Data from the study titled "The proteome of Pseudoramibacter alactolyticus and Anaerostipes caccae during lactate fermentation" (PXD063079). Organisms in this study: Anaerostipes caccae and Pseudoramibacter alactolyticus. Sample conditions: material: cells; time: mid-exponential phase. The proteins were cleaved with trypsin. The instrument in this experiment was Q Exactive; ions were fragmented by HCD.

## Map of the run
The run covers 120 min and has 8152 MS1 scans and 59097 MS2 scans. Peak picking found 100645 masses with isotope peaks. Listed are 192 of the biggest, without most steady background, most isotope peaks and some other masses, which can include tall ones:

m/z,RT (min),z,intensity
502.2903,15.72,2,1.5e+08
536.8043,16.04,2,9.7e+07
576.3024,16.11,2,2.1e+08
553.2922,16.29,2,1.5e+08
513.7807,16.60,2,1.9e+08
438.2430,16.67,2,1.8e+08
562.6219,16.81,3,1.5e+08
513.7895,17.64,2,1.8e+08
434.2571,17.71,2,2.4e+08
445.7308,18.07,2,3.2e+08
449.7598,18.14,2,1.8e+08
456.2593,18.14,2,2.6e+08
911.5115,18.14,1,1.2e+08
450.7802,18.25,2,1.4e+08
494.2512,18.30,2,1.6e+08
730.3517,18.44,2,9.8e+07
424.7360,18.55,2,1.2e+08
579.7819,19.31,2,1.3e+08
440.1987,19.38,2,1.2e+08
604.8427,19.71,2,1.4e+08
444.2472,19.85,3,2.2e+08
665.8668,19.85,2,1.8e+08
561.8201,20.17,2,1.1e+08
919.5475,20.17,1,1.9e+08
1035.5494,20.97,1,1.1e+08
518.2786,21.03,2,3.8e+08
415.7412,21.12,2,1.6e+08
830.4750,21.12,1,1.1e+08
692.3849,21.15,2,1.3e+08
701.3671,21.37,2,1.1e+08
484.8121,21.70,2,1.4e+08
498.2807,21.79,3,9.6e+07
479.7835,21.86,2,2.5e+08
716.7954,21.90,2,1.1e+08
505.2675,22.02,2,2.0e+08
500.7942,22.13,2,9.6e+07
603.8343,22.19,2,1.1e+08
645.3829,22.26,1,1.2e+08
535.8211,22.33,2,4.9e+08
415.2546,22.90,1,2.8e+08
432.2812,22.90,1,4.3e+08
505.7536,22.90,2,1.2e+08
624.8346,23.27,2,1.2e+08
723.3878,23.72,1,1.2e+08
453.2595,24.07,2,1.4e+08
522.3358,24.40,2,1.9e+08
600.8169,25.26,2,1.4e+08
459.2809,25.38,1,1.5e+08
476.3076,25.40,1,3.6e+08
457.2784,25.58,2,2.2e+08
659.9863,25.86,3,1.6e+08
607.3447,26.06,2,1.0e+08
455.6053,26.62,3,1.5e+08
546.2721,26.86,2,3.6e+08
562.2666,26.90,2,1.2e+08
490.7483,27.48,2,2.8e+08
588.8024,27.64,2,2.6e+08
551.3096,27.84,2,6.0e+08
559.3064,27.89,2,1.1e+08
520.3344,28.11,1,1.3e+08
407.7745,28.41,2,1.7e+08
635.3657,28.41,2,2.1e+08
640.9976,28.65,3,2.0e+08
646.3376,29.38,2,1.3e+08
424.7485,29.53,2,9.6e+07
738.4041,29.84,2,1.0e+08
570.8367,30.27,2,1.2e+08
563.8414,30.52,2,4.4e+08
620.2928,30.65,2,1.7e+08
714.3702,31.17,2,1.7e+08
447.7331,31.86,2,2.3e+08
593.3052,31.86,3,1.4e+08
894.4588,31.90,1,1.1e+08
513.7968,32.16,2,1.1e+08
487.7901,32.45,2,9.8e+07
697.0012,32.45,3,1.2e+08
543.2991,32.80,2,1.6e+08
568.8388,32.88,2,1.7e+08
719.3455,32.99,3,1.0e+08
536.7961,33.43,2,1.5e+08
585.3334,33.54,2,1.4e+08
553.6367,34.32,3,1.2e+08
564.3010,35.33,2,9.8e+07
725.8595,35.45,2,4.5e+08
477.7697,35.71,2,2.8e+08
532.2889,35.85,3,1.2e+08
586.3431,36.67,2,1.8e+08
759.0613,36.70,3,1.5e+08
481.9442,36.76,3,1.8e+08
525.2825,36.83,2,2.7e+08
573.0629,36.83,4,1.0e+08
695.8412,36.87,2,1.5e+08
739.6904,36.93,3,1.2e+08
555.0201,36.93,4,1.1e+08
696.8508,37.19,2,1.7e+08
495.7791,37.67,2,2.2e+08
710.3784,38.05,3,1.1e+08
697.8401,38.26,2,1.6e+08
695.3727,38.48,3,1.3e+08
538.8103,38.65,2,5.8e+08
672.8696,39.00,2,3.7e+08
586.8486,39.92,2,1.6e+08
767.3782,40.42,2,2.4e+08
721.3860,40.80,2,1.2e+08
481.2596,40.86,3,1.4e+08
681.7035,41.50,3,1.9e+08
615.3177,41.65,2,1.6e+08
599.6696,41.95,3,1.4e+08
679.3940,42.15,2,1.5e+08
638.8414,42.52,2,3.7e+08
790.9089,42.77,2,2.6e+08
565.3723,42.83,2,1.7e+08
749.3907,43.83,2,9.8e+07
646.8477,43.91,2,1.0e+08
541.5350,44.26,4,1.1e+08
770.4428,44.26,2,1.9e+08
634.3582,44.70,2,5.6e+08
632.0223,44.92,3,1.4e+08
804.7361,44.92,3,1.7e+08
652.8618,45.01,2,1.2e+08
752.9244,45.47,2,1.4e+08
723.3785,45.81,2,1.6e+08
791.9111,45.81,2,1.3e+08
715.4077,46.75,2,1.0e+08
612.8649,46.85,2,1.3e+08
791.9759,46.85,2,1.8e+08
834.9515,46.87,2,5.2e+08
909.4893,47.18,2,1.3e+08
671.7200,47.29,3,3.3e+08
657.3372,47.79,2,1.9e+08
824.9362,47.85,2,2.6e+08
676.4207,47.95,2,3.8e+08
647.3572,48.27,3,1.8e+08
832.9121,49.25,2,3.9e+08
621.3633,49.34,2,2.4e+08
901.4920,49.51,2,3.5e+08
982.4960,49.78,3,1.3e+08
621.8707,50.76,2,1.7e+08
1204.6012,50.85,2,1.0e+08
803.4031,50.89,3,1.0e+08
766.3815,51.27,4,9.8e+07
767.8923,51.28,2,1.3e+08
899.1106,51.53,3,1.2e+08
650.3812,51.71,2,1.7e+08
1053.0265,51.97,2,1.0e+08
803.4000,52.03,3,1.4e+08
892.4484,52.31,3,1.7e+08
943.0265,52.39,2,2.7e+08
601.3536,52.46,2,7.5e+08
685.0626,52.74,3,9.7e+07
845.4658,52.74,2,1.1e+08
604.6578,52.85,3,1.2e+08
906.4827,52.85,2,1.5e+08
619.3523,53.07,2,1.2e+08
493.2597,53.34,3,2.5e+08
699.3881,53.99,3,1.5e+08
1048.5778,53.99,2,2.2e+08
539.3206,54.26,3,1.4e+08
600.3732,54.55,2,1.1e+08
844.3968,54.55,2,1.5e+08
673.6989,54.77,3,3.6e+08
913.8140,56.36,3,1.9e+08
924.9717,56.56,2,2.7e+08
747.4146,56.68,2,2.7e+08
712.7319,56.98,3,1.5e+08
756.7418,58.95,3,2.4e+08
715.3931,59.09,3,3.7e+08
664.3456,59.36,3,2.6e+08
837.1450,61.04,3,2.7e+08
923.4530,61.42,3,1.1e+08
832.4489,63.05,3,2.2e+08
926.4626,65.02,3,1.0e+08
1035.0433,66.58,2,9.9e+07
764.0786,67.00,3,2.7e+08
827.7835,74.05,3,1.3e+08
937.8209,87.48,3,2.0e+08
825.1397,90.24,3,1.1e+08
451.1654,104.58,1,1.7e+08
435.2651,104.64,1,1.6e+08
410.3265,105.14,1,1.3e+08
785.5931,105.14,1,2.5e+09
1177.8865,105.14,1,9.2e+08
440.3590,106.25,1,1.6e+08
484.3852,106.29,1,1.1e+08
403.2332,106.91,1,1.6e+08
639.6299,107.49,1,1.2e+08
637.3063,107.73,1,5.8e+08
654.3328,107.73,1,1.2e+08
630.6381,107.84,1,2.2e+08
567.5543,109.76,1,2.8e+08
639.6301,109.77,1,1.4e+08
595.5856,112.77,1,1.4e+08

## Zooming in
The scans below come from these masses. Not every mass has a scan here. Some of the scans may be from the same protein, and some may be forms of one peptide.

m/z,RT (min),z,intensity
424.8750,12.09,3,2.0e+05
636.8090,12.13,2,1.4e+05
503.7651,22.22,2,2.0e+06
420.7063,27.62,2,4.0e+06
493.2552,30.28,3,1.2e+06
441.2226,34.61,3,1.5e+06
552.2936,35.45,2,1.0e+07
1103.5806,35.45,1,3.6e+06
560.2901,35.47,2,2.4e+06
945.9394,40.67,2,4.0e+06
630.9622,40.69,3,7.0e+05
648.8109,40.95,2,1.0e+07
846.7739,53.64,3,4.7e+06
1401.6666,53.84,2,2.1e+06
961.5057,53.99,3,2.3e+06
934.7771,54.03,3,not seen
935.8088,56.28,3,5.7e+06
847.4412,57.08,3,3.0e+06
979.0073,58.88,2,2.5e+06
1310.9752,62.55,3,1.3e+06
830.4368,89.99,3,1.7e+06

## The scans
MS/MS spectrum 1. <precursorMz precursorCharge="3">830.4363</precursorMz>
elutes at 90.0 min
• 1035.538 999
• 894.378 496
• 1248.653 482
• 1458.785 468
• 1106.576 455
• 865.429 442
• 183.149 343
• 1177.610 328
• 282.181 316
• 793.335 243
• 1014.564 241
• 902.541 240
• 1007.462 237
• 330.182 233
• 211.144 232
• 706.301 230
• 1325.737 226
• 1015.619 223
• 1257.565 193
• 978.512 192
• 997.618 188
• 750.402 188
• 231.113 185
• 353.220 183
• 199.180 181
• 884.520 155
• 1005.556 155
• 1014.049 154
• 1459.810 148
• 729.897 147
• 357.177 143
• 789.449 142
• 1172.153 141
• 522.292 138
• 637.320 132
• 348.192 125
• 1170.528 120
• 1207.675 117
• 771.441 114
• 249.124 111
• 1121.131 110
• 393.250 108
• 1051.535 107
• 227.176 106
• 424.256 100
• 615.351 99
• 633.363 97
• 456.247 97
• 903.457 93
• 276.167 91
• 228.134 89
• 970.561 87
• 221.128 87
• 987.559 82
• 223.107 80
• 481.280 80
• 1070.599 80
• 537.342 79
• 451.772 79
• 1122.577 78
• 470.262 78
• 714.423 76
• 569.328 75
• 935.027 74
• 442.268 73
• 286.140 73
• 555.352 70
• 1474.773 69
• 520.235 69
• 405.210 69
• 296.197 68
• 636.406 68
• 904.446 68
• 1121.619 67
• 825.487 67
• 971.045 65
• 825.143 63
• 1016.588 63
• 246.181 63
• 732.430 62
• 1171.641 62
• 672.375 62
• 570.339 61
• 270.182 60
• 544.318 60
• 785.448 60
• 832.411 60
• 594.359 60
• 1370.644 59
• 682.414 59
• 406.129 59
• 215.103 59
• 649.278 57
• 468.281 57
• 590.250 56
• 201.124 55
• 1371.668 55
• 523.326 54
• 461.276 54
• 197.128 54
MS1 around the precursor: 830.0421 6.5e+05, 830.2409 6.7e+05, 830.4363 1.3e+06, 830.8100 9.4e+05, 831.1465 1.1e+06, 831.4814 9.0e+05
Putative IDs:
  LISASYSLLGLISYLTSGEDETR isolated at M+1, 99%
Protein: Ribosome-binding ATPase YchF (ychF, B0M8Y9, Anaerostipes caccae)
Peak assignments:
mz,ion
199.180,a2+
227.176,b2+
276.167,y2+
296.197,b3-H2O+
405.210,y3+
520.235,y4+
649.278,y5+
706.301,y6+
793.335,y7+
894.378,y8+
987.559,b10-H2O+
1005.556,b10+
1007.462,y9+
1170.528,y10+
1257.565,y11+
1370.644,y12+

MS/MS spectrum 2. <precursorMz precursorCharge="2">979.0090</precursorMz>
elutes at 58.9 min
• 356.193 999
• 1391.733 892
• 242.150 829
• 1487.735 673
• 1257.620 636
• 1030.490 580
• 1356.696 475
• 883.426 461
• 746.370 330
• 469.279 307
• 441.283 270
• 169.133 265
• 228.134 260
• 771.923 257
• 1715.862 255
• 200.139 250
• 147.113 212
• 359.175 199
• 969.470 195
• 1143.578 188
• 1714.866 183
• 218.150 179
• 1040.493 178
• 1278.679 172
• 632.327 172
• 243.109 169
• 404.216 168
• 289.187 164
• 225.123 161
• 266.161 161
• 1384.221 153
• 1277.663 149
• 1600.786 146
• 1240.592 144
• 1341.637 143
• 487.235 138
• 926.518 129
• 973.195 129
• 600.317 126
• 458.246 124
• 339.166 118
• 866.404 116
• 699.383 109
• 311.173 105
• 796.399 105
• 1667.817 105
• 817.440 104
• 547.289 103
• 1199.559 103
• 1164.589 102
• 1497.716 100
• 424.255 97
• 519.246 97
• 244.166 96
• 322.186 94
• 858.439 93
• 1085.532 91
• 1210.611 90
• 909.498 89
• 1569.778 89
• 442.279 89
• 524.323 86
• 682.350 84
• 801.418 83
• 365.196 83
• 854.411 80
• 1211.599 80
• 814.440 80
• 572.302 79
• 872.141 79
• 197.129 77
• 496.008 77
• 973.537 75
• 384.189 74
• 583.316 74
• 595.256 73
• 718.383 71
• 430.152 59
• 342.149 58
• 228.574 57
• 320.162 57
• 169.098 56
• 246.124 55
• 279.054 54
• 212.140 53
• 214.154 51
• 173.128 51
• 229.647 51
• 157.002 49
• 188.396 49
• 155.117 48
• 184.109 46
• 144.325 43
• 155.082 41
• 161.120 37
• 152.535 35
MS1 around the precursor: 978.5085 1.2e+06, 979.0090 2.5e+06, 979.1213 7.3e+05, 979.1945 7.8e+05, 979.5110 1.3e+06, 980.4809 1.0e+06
Putative IDs:
  LQNIMVNIFHNLDDAAK isolated at M+1, 99%
Protein: Glutamate dehydrogenase (ANACAC_03049, B0MHT7, Anaerostipes caccae)
Peak assignments:
mz,ion
147.113,y1+
200.139,y2-H2O+
214.154,a2+
218.150,y2+
225.123,b2-NH3+
228.134,int. NI
242.150,b2+
243.109,int. QN
289.187,y3+
339.166,b3-NH3+
356.193,b3+
359.175,int. NIM
365.196,int. HNL
404.216,y4+
441.283,a4+
458.246,int. NIMV
469.279,b4+
487.235,int. QNIM
519.246,y5+
572.302,y10++
600.317,b5+
632.327,y6+
682.350,b6-NH3+
699.383,b6+
746.370,y7+
796.399,b7-NH3+
866.404,y8-NH3+
883.426,y8+
909.498,b8-NH3+
926.518,b8+
1030.490,y9+
1143.578,y10+
1240.592,y11-NH3+
1257.620,y11+
1356.696,y12+
1487.735,y13+
1667.817,b14+
1714.866,y15+
1715.862,y15+ 13C

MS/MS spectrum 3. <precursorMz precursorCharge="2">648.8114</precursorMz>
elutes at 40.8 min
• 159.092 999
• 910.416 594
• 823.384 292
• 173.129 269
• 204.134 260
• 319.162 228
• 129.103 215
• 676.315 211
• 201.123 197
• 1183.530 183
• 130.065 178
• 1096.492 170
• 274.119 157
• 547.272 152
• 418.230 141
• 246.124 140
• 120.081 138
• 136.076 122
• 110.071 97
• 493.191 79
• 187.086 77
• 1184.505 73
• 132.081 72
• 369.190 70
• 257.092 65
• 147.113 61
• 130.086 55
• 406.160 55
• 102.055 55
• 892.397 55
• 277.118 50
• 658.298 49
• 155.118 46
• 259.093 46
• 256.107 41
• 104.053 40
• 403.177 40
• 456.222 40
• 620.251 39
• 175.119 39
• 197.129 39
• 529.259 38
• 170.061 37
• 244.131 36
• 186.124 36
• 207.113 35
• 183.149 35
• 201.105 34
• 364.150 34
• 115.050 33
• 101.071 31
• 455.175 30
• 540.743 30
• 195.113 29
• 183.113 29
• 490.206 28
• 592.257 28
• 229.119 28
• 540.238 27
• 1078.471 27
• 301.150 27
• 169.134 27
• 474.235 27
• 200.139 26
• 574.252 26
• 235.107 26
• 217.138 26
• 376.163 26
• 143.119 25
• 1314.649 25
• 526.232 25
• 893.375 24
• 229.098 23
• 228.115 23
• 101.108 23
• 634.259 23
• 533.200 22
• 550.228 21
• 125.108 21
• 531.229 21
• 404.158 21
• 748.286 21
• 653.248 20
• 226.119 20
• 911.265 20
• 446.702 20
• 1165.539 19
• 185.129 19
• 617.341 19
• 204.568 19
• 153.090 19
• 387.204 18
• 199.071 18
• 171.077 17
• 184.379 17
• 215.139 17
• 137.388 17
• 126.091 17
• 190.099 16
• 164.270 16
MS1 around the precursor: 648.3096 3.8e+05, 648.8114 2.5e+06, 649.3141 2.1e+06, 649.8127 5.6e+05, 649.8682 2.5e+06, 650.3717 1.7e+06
Putative IDs:
  LSWSFEEVDGK, 99%
Protein: Glutamate dehydrogenase (ANACAC_03049, B0MHT7, Anaerostipes caccae)
Peak assignments:
mz,ion
101.108,K immonium
102.055,E immonium
120.081,F immonium
129.103,y1-H2O+
130.086,y1-NH3+
147.113,y1+
159.092,W immonium
173.129,a2+
183.113,b2-H2O+
186.124,y2-H2O+
201.123,b2+
204.134,y2+
207.113,int. SF-CO
229.119,int. EV
235.107,int. SF
246.124,int. SW-CO
256.107,int. SW-H2O
259.093,int. EE
274.119,int. SW
277.118,int. FE
301.150,y3-H2O+
319.162,y3+
364.150,int. SFE
369.190,b3-H2O+
387.204,b3+
406.160,int. FEE
418.230,y4+
446.702,y8-H2O++
456.222,b4-H2O+
474.235,b4+
493.191,int. SFEE
529.259,y5-H2O+
540.238,y9-NH3++
540.743,y9-NH3++ 13C
547.272,y5+
550.228,int. WSFE
658.298,y6-H2O+
676.315,y6+
823.384,y7+
892.397,y8-H2O+
910.416,y8+
1096.492,y9+
1183.530,y10+

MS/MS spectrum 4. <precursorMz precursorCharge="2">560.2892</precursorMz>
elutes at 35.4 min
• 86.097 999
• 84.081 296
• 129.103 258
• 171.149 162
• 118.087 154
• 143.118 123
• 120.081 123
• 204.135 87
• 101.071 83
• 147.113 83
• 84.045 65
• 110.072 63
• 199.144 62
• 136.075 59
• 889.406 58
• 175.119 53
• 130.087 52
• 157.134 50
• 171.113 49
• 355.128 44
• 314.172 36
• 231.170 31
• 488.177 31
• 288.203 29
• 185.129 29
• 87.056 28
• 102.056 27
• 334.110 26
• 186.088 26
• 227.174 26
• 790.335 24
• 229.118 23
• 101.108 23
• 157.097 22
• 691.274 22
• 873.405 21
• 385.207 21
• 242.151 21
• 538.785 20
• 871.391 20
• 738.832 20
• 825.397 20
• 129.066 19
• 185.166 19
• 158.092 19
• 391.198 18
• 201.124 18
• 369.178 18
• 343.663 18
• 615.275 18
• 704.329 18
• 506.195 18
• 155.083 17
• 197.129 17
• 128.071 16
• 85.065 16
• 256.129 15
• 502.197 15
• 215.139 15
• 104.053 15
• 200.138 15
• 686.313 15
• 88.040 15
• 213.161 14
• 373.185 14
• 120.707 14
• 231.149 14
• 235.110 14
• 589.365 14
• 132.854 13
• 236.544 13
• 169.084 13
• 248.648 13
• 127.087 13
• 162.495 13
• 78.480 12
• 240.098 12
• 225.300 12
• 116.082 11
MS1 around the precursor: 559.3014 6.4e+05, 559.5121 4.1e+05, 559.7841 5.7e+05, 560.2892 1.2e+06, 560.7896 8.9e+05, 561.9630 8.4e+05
Putative IDs:
  VVDAM[Oxidation]TAQGIV, 98%
Protein: Glutamate dehydrogenase (ANACAC_03049, B0MHT7, Anaerostipes caccae)
Peak assignments:
mz,ion
84.045,Q-NH3 immonium
86.097,L/I immonium
88.040,D immonium
101.071,Q immonium
104.053,M immonium
118.087,y1+
171.149,a2+
199.144,b2+
213.161,y2-H2O+
231.170,y2+
314.172,b3+
385.207,b4+
615.275,b6-H2O+
686.313,b7-H2O+
704.329,b7+
871.391,b9-H2O+
889.406,b9+

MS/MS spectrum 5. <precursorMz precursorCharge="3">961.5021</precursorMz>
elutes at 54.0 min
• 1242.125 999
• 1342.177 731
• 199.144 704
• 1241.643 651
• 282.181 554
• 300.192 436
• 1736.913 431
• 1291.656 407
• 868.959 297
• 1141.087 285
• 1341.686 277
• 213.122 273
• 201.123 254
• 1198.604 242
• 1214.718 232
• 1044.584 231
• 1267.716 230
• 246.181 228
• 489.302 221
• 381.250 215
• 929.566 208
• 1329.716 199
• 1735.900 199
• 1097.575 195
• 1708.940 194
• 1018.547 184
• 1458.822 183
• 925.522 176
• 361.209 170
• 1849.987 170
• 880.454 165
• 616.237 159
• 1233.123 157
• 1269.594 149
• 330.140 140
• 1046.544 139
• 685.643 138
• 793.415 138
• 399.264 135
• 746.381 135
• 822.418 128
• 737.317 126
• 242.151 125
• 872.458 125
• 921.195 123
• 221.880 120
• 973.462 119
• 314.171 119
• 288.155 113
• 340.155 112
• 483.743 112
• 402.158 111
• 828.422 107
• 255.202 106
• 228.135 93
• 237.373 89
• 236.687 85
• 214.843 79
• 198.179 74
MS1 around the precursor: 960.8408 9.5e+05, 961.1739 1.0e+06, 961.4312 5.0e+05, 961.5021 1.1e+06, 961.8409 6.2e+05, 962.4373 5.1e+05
Putative IDs:
  VVTVSDSTGWIYDKDGIDVDLLKDVK isolated at M+2, 90%
Protein: Glutamate dehydrogenase (ANACAC_03049, B0MHT7, Anaerostipes caccae)
Peak assignments:
mz,ion
199.144,b2+
246.181,y2+
282.181,b3-H2O+
288.155,int. TVS
300.192,b3+
361.209,y3+
381.250,b4-H2O+
399.264,b4+
489.302,y4+
828.422,b9-H2O+
929.566,y8+
1044.584,y9+
1046.544,y18++
1214.718,y11+
1233.123,y22-NH3++
1241.643,y22++
1329.716,y12+
1341.686,y24++
1342.177,y24++ 13C
1735.900,y15+
1736.913,y15+ 13C

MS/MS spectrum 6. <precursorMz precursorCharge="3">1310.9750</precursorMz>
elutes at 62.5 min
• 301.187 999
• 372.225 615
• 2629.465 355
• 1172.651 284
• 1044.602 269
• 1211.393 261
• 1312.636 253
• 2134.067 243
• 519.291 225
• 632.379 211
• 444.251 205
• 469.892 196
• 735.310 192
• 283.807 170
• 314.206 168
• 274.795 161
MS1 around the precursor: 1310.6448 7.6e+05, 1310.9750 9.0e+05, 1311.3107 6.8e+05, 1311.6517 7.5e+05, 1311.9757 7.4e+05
Putative IDs:
  TLVAN[Deamidated]GC[Carbamidomethyl]YAVAEGANM[Oxidation]PTTLEATEYLQANNILFAPGK isolated at M+1, 45%
  TLVANGC[Carbamidomethyl]YAVAEGAN[Deamidated]M[Oxidation]PTTLEATEYLQANNILFAPGK isolated at M+1, 10%
  something unlisted, 45%
Protein: Glutamate dehydrogenase (ANACAC_03049, B0MHT7, Anaerostipes caccae), if the peptide is right
Peak assignments (top candidate):
mz,ion
301.187,y3+
314.206,b3+
372.225,y4+
519.291,y5+
632.379,y6+
1044.602,y10+
1172.651,y11+

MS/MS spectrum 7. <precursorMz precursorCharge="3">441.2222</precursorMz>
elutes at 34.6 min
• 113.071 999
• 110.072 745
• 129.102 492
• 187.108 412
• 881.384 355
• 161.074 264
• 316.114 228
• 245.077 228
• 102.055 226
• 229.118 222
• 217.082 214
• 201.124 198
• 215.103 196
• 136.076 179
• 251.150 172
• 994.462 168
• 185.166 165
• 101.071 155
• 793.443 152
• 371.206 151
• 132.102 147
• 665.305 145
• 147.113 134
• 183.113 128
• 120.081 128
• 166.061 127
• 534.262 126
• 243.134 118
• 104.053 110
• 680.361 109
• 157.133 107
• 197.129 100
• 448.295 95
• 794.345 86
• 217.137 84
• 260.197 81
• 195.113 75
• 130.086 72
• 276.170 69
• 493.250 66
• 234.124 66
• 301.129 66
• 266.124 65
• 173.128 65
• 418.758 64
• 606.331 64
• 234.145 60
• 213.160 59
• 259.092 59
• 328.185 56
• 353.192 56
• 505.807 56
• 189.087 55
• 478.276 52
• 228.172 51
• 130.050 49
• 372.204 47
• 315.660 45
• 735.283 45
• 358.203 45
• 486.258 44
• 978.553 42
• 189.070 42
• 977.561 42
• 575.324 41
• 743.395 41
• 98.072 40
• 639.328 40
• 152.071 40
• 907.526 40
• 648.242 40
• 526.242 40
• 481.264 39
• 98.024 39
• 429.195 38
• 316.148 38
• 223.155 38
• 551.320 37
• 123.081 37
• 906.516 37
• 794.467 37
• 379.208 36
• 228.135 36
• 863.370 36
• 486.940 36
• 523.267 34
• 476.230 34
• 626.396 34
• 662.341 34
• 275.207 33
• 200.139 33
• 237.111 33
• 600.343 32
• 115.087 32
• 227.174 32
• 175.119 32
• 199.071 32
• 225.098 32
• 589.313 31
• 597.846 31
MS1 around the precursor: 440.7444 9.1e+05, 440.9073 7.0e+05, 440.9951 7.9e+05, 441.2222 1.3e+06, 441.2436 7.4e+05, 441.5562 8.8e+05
Putative IDs:
  LDVLSEMYHSK, 99%
Protein: Ribosome-binding ATPase YchF (ychF, B0M8Y9, Anaerostipes caccae)
Peak assignments:
mz,ion
102.055,E immonium
104.053,M immonium
110.072,H immonium
129.102,y1-H2O+
130.086,y1-NH3+
136.076,Y immonium
147.113,y1+
201.124,a2+
229.118,b2+
234.145,y2+
328.185,b3+
353.192,y3-H2O+
371.206,y3+
534.262,y4+
639.328,b6-H2O+
665.305,y5+
794.345,y6+
863.370,y7-H2O+
881.384,y7+
994.462,y8+

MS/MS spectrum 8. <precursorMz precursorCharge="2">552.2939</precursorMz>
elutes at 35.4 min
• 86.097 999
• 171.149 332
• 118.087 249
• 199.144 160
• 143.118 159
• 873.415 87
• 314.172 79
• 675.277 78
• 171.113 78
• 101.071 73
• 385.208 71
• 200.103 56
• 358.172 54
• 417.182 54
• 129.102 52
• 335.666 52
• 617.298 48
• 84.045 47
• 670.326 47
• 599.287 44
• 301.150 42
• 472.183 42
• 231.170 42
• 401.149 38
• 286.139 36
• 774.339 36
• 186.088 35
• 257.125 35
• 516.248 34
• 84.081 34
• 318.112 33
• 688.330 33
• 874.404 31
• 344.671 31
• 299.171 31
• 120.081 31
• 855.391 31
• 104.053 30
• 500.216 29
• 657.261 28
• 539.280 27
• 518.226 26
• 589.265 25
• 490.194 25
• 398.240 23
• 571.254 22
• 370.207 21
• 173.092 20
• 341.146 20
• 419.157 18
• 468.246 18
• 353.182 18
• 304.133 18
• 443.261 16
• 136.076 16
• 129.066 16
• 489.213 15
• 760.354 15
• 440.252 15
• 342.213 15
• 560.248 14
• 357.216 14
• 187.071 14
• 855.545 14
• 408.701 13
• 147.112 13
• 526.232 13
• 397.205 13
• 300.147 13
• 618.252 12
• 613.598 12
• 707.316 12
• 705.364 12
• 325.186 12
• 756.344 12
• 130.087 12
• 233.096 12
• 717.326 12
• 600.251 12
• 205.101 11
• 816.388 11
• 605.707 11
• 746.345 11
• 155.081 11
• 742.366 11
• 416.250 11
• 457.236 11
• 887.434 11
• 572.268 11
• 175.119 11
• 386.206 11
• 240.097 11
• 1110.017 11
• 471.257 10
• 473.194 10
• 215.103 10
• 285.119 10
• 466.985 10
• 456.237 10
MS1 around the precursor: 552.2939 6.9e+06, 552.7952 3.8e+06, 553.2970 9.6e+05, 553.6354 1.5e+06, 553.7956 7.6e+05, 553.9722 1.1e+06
Compared with scan 4, the neutral mass is about 15.99 Da lighter. Recurring here: that scan's b2+, b3+, b4+, y1+ and y2+. Shifted by that mass: that scan's b7+ to 688.330, b9+ to 873.415.
Putative IDs:
  VVDAMTAQGIV, 99%
Protein: Glutamate dehydrogenase (ANACAC_03049, B0MHT7, Anaerostipes caccae)
Peak assignments:
mz,ion
84.045,Q-NH3 immonium
86.097,L/I immonium
101.071,Q immonium
104.053,M immonium
118.087,y1+
143.118,int. GI-CO
155.081,int. TA-H2O
171.113,int. GI
171.149,a2+
173.092,int. TA
186.088,int. QG
187.071,int. DA
199.144,b2+
200.103,int. AQ
205.101,int. MT-CO
215.103,int. VD
231.170,y2+
233.096,int. MT
257.125,int. AQG
286.139,int. VDA
299.171,int. QGI
301.150,int. TAQ
304.133,int. AMT
314.172,b3+
318.112,int. DAM
357.216,a4+
358.172,int. TAQG
370.207,int. AQGI
385.208,b4+
398.240,y4-H2O+
416.250,y4+
417.182,int. VDAM
419.157,int. DAMT
516.248,b5+
599.287,b6-H2O+
617.298,b6+
670.326,b7-H2O+
688.330,b7+
816.388,b8+
873.415,b9+
887.434,y9-H2O+

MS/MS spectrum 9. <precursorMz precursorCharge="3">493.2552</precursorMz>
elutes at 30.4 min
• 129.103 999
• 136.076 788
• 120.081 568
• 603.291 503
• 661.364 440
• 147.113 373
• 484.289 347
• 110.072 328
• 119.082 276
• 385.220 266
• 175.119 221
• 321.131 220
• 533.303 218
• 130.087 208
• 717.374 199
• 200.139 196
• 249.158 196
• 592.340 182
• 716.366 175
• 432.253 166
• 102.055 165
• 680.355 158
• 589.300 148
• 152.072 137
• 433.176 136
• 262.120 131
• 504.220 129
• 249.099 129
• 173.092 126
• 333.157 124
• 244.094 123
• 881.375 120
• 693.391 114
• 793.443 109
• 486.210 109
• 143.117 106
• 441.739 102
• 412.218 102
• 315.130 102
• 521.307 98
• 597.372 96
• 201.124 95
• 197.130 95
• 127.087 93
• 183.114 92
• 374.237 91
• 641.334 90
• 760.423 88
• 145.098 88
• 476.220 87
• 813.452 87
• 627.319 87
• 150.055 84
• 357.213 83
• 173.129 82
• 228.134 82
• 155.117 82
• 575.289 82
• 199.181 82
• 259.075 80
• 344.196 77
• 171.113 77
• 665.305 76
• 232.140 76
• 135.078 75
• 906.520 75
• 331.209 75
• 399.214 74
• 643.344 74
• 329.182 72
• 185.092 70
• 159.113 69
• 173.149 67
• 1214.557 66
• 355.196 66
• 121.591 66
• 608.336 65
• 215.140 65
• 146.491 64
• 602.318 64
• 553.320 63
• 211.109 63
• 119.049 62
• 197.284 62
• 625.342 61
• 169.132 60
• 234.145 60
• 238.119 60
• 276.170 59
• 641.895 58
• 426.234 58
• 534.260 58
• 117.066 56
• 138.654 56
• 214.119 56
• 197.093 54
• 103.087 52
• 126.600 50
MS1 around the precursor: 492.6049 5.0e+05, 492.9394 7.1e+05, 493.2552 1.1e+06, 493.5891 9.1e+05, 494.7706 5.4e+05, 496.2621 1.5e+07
Against scan 7, the neutral mass is about 156.10 Da heavier. Recurring here: that scan's y1+, y2+, y4+, y5+ and y7+. Shifted by that mass: scan 7's b2+ to 385.220 (b3+ here), b3+ to 484.289 (b4+ here).
Putative IDs:
  RLDVLSEMYHSK, 99%
Protein: Ribosome-binding ATPase YchF (ychF, B0M8Y9, Anaerostipes caccae)
Peak assignments:
mz,ion
102.055,E immonium
110.072,H immonium
127.087,b2-NH3++
129.103,y1-H2O+
130.087,y1-NH3+
136.076,Y immonium
147.113,y1+
234.145,y2+
333.157,y5++
385.220,b3+
484.289,b4+
534.260,y4+
597.372,b5+
665.305,y5+
813.452,b7+
881.375,y7+

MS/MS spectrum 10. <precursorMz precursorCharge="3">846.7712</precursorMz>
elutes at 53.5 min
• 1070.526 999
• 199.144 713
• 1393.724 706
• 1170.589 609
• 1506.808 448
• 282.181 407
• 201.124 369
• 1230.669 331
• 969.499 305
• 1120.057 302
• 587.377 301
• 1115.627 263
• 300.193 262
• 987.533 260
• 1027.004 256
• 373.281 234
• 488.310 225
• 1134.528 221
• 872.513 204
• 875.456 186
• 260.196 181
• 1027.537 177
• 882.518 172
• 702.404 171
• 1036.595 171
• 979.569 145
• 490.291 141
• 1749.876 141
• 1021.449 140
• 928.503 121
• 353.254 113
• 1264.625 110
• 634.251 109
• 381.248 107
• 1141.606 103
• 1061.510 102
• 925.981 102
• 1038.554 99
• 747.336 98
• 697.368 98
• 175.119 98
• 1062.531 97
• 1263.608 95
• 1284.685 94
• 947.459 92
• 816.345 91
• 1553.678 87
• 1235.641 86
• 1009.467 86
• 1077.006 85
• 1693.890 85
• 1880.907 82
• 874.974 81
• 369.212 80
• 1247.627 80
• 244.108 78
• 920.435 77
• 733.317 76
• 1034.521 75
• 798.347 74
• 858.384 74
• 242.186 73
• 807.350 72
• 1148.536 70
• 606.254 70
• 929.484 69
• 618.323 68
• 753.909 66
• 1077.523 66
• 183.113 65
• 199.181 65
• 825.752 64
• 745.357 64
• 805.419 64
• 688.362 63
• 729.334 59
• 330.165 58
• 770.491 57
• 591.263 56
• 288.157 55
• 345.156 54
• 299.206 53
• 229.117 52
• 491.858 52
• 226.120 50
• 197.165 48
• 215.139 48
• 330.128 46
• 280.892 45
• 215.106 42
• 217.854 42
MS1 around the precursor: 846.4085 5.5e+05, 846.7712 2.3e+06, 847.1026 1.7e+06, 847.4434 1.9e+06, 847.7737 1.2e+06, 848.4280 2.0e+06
Putative IDs:
  VVTVSDSTGWIYDKDGIDVDLLK, 99%
Protein: Glutamate dehydrogenase (ANACAC_03049, B0MHT7, Anaerostipes caccae)
Peak assignments:
mz,ion
183.113,int. VT-H2O
199.144,b2+
201.124,int. VT
229.117,int. ID
242.186,y2-H2O+
244.108,int. GW
260.196,y2+
282.181,b3-H2O+
288.157,int. TVS
300.193,b3+
330.128,int. DVD
345.156,int. TGW
373.281,y3+
381.248,b4-H2O+
488.310,y4+
587.377,y5+
688.362,b7+
697.368,y12++
702.404,y6+
753.909,y13++
872.513,y8+
875.456,y15++
925.981,y16++
969.499,y17++
987.533,y9+
1027.004,y18++
1061.510,y19-H2O++
1070.526,y19++
1115.627,y10+
1120.057,y20++
1170.589,y21++
1230.669,y11+
1393.724,y12+
1506.808,y13+

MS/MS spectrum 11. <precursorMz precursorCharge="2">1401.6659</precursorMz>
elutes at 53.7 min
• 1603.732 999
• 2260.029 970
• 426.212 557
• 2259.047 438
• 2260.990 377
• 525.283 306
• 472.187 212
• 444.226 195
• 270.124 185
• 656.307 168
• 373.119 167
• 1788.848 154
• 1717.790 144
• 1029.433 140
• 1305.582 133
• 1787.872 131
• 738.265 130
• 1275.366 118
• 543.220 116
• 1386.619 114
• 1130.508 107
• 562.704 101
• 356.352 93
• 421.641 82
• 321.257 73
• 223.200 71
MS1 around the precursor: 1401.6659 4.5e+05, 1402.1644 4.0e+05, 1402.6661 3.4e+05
Putative IDs:
  GVWTVPC[Carbamidomethyl]DVALPC[Carbamidomethyl]ATQNELDIEDAK isolated at M+1, 60%
  something unlisted, 40%
Protein: Glutamate dehydrogenase (ANACAC_03049, B0MHT7, Anaerostipes caccae), if the peptide is right
Peak assignments:
mz,ion
373.119,int. PC[Carbamidomethyl]D
426.212,b4-H2O+
444.226,b4+
472.187,int. VPC[Carbamidomethyl]D
525.283,b5-H2O+
543.220,int. PC[Carbamidomethyl]DVA
656.307,int. PC[Carbamidomethyl]DVAL
1603.732,y14+
1787.872,y16+
2259.047,y20+

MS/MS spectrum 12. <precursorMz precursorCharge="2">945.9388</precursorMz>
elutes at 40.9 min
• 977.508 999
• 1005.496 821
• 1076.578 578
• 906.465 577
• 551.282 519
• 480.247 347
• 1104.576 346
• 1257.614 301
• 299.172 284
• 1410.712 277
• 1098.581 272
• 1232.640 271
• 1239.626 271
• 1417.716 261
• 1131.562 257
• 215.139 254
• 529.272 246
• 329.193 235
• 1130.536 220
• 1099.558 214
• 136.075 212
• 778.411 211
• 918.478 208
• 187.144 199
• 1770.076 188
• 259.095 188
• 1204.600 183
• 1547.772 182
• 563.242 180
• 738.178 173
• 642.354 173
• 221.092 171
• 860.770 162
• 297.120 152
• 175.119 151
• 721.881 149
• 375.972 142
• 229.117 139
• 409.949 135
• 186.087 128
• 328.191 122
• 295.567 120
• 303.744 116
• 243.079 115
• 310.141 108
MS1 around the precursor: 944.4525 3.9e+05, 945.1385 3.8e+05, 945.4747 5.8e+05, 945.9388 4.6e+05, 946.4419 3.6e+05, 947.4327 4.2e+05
Putative IDs:
  YGMEGNYVAGANIAGFEK, 99%
Protein: Glutamate dehydrogenase (ANACAC_03049, B0MHT7, Anaerostipes caccae)
Peak assignments:
mz,ion
136.075,Y immonium
221.092,b2+
299.172,int. ANI
480.247,y4+
551.282,y5+
778.411,y7+
906.465,y9+
977.508,y10+
1076.578,y11+
1239.626,y12+
1410.712,y14+
Probable second peptide in the scan: TLEEGQQVSFEIAEGPR (2+), giving y1+ 175.119, b2+ 215.139, y3+ 329.193, y5+ 529.272, y6+ 642.354, y9+ 1005.496, y10+ 1104.576, y13+ 1417.716

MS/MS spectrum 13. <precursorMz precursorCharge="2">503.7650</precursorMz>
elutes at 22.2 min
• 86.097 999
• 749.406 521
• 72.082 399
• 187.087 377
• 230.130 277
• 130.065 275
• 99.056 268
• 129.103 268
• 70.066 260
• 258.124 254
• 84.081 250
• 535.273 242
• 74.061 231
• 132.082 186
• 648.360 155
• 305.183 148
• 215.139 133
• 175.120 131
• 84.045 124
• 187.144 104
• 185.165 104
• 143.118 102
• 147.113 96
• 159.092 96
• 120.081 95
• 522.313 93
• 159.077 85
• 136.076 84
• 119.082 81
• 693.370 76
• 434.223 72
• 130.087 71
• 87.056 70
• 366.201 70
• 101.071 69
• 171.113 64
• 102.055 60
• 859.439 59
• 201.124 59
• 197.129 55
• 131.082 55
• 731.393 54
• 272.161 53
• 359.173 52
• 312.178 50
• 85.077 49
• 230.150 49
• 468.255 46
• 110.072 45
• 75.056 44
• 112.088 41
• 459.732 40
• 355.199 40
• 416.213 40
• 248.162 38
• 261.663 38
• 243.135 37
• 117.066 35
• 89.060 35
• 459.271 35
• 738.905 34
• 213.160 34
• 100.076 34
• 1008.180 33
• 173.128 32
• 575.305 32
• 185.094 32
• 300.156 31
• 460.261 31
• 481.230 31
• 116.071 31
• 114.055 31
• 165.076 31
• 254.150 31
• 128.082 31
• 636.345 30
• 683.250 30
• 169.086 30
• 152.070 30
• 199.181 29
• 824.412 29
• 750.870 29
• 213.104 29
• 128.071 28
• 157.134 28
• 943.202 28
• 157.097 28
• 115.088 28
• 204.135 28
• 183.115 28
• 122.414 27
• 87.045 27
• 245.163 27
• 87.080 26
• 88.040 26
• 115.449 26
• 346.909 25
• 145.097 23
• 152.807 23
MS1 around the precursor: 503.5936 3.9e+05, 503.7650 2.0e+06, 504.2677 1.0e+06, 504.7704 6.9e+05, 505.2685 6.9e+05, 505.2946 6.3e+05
Putative IDs:
  AWTITEGTK, 99%
Protein: Ribosome-binding ATPase YchF (ychF, B0M8Y9, Anaerostipes caccae)
Peak assignments:
mz,ion
74.061,T immonium
84.045,E-H2O immonium
84.081,K-NH3 immonium
86.097,L/I immonium
102.055,E immonium
129.103,y1-H2O+
130.087,y1-NH3+
147.113,y1+
159.092,W immonium
230.130,a2+
230.150,y2-H2O+
248.162,y2+
258.124,b2+
305.183,y3+
359.173,b3+
366.201,y7-H2O++
416.213,y4-H2O+
434.223,y4+
459.732,y8-NH3++
535.273,y5+
648.360,y6+
731.393,y7-H2O+
749.406,y7+

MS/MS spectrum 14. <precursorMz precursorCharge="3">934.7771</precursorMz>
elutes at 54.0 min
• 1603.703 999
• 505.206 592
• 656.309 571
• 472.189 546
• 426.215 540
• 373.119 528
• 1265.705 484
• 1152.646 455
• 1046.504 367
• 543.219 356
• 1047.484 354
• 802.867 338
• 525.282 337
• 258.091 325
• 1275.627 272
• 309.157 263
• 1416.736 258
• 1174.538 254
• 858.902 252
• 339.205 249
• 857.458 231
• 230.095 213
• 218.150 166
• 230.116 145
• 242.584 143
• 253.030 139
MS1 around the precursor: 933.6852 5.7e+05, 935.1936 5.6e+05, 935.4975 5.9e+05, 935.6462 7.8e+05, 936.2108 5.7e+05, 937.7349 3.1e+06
Putative IDs:
  GVWTVPC[Carbamidomethyl]DVALPC[Carbamidomethyl]ATQNELDIEDAK isolated at M+1, 90%
Protein: Glutamate dehydrogenase (ANACAC_03049, B0MHT7, Anaerostipes caccae)
Peak assignments:
mz,ion
218.150,y2+
373.119,int. PC[Carbamidomethyl]D
426.215,b4-H2O+
525.282,b5-H2O+
543.219,int. PC[Carbamidomethyl]DVA
858.902,y15++
1046.504,y9+
1174.538,y10+
1275.627,y11+
1603.703,y14+

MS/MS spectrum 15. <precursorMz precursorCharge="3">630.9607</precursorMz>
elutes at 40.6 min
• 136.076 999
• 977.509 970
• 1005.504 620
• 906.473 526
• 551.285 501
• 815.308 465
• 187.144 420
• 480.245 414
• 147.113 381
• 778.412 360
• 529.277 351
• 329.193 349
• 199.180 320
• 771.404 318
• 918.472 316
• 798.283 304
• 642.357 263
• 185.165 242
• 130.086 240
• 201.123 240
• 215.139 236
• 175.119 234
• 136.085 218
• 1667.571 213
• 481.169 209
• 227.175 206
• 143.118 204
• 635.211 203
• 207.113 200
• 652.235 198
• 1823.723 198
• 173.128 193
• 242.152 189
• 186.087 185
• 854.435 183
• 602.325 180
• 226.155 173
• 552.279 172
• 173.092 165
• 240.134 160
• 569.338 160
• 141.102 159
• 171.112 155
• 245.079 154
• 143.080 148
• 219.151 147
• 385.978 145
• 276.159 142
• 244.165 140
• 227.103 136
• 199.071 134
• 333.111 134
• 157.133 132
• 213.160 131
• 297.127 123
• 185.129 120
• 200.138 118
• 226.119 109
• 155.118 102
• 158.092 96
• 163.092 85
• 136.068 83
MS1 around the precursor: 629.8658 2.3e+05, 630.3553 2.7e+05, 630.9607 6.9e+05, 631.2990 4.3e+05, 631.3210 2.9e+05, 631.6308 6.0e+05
Same neutral mass as scan 12, at another charge and at about the same time. Recurring here: that scan's y4+, y5+, y7+, y9+ and y10+.
Putative IDs:
  YGMEGNYVAGANIAGFEK, 99%
Protein: Glutamate dehydrogenase (ANACAC_03049, B0MHT7, Anaerostipes caccae)
Peak assignments:
mz,ion
130.086,y1-NH3+
136.076,Y immonium
147.113,y1+
242.152,int. IAG
276.159,y2+
480.245,y4+
481.169,b4+
551.285,y5+
635.211,b6-NH3+
652.235,b6+
778.412,y7+
798.283,b7-NH3+
815.308,b7+
906.473,y9+
977.509,y10+

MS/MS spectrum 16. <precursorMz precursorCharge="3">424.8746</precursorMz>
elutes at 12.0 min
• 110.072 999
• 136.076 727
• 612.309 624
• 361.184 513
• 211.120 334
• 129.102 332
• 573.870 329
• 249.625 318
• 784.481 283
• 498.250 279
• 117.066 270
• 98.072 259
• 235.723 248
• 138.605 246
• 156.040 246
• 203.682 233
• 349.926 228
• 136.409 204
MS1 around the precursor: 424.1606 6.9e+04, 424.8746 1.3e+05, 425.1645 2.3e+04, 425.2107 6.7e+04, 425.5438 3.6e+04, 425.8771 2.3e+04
Putative IDs:
  ARPSAEYHEGR, 90%
Protein: Glutamate dehydrogenase (ANACAC_03049, B0MHT7, Anaerostipes caccae)
Peak assignments:
mz,ion
110.072,H immonium
136.076,Y immonium
211.120,b2-NH3+
249.625,y4++
361.184,y3+
498.250,y4+
612.309,b6+

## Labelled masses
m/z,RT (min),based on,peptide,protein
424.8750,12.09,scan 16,ARPSAEYHEGR,Glutamate dehydrogenase (B0MHT7)
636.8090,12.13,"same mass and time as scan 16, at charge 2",ARPSAEYHEGR,Glutamate dehydrogenase (B0MHT7)
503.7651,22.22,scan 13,AWTITEGTK,ychF
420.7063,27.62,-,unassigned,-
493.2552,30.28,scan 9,RLDVLSEMYHSK,ychF
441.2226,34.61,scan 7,LDVLSEMYHSK,ychF
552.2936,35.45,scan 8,VVDAMTAQGIV,Glutamate dehydrogenase (B0MHT7)
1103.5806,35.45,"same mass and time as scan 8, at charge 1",VVDAMTAQGIV,Glutamate dehydrogenase (B0MHT7)
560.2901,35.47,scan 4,VVDAM[Oxidation]TAQGIV,Glutamate dehydrogenase (B0MHT7)
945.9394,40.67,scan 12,YGMEGNYVAGANIAGFEK,Glutamate dehydrogenase (B0MHT7)
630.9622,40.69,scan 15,YGMEGNYVAGANIAGFEK,Glutamate dehydrogenase (B0MHT7)
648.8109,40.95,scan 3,LSWSFEEVDGK,Glutamate dehydrogenase (B0MHT7)
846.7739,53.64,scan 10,VVTVSDSTGWIYDKDGIDVDLLK,Glutamate dehydrogenase (B0MHT7)
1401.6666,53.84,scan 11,GVWTVPC[Carbamidomethyl]DVALPC[Carbamidomethyl]ATQNELDIEDAK isolated at M+1 (uncertain),"Glutamate dehydrogenase (B0MHT7), if the peptide is right"
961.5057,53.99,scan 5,VVTVSDSTGWIYDKDGIDVDLLKDVK isolated at M+2,Glutamate dehydrogenase (B0MHT7)
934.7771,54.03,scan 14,GVWTVPC[Carbamidomethyl]DVALPC[Carbamidomethyl]ATQNELDIEDAK isolated at M+1,Glutamate dehydrogenase (B0MHT7)
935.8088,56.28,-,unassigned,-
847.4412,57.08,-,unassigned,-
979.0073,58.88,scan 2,LQNIMVNIFHNLDDAAK isolated at M+1,Glutamate dehydrogenase (B0MHT7)
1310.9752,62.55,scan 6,TLVAN[Deamidated]GC[Carbamidomethyl]YAVAEGANM[Oxidation]PTTLEATEYLQANNILFAPGK isolated at M+1 (only a guess),"Glutamate dehydrogenase (B0MHT7), if the peptide is right"
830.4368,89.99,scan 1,LISASYSLLGLISYLTSGEDETR isolated at M+1,ychF

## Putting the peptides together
- Scans 1, 7, 9 and 13: 4 peptides of Ribosome-binding ATPase YchF (ychF, B0M8Y9, Anaerostipes caccae). These scans cover residues 59-70 and 282-313 of its 376 residues.
- Scans 2, 3, 4, 5, 8, 10, 12, 14, 15 and 16: 8 peptides of Glutamate dehydrogenase (ANACAC_03049, B0MHT7, Anaerostipes caccae). These scans cover residues 277-302, 315-350, 408-435 and 437-465 of its 465 residues. Scans 6 and 11 may belong here too.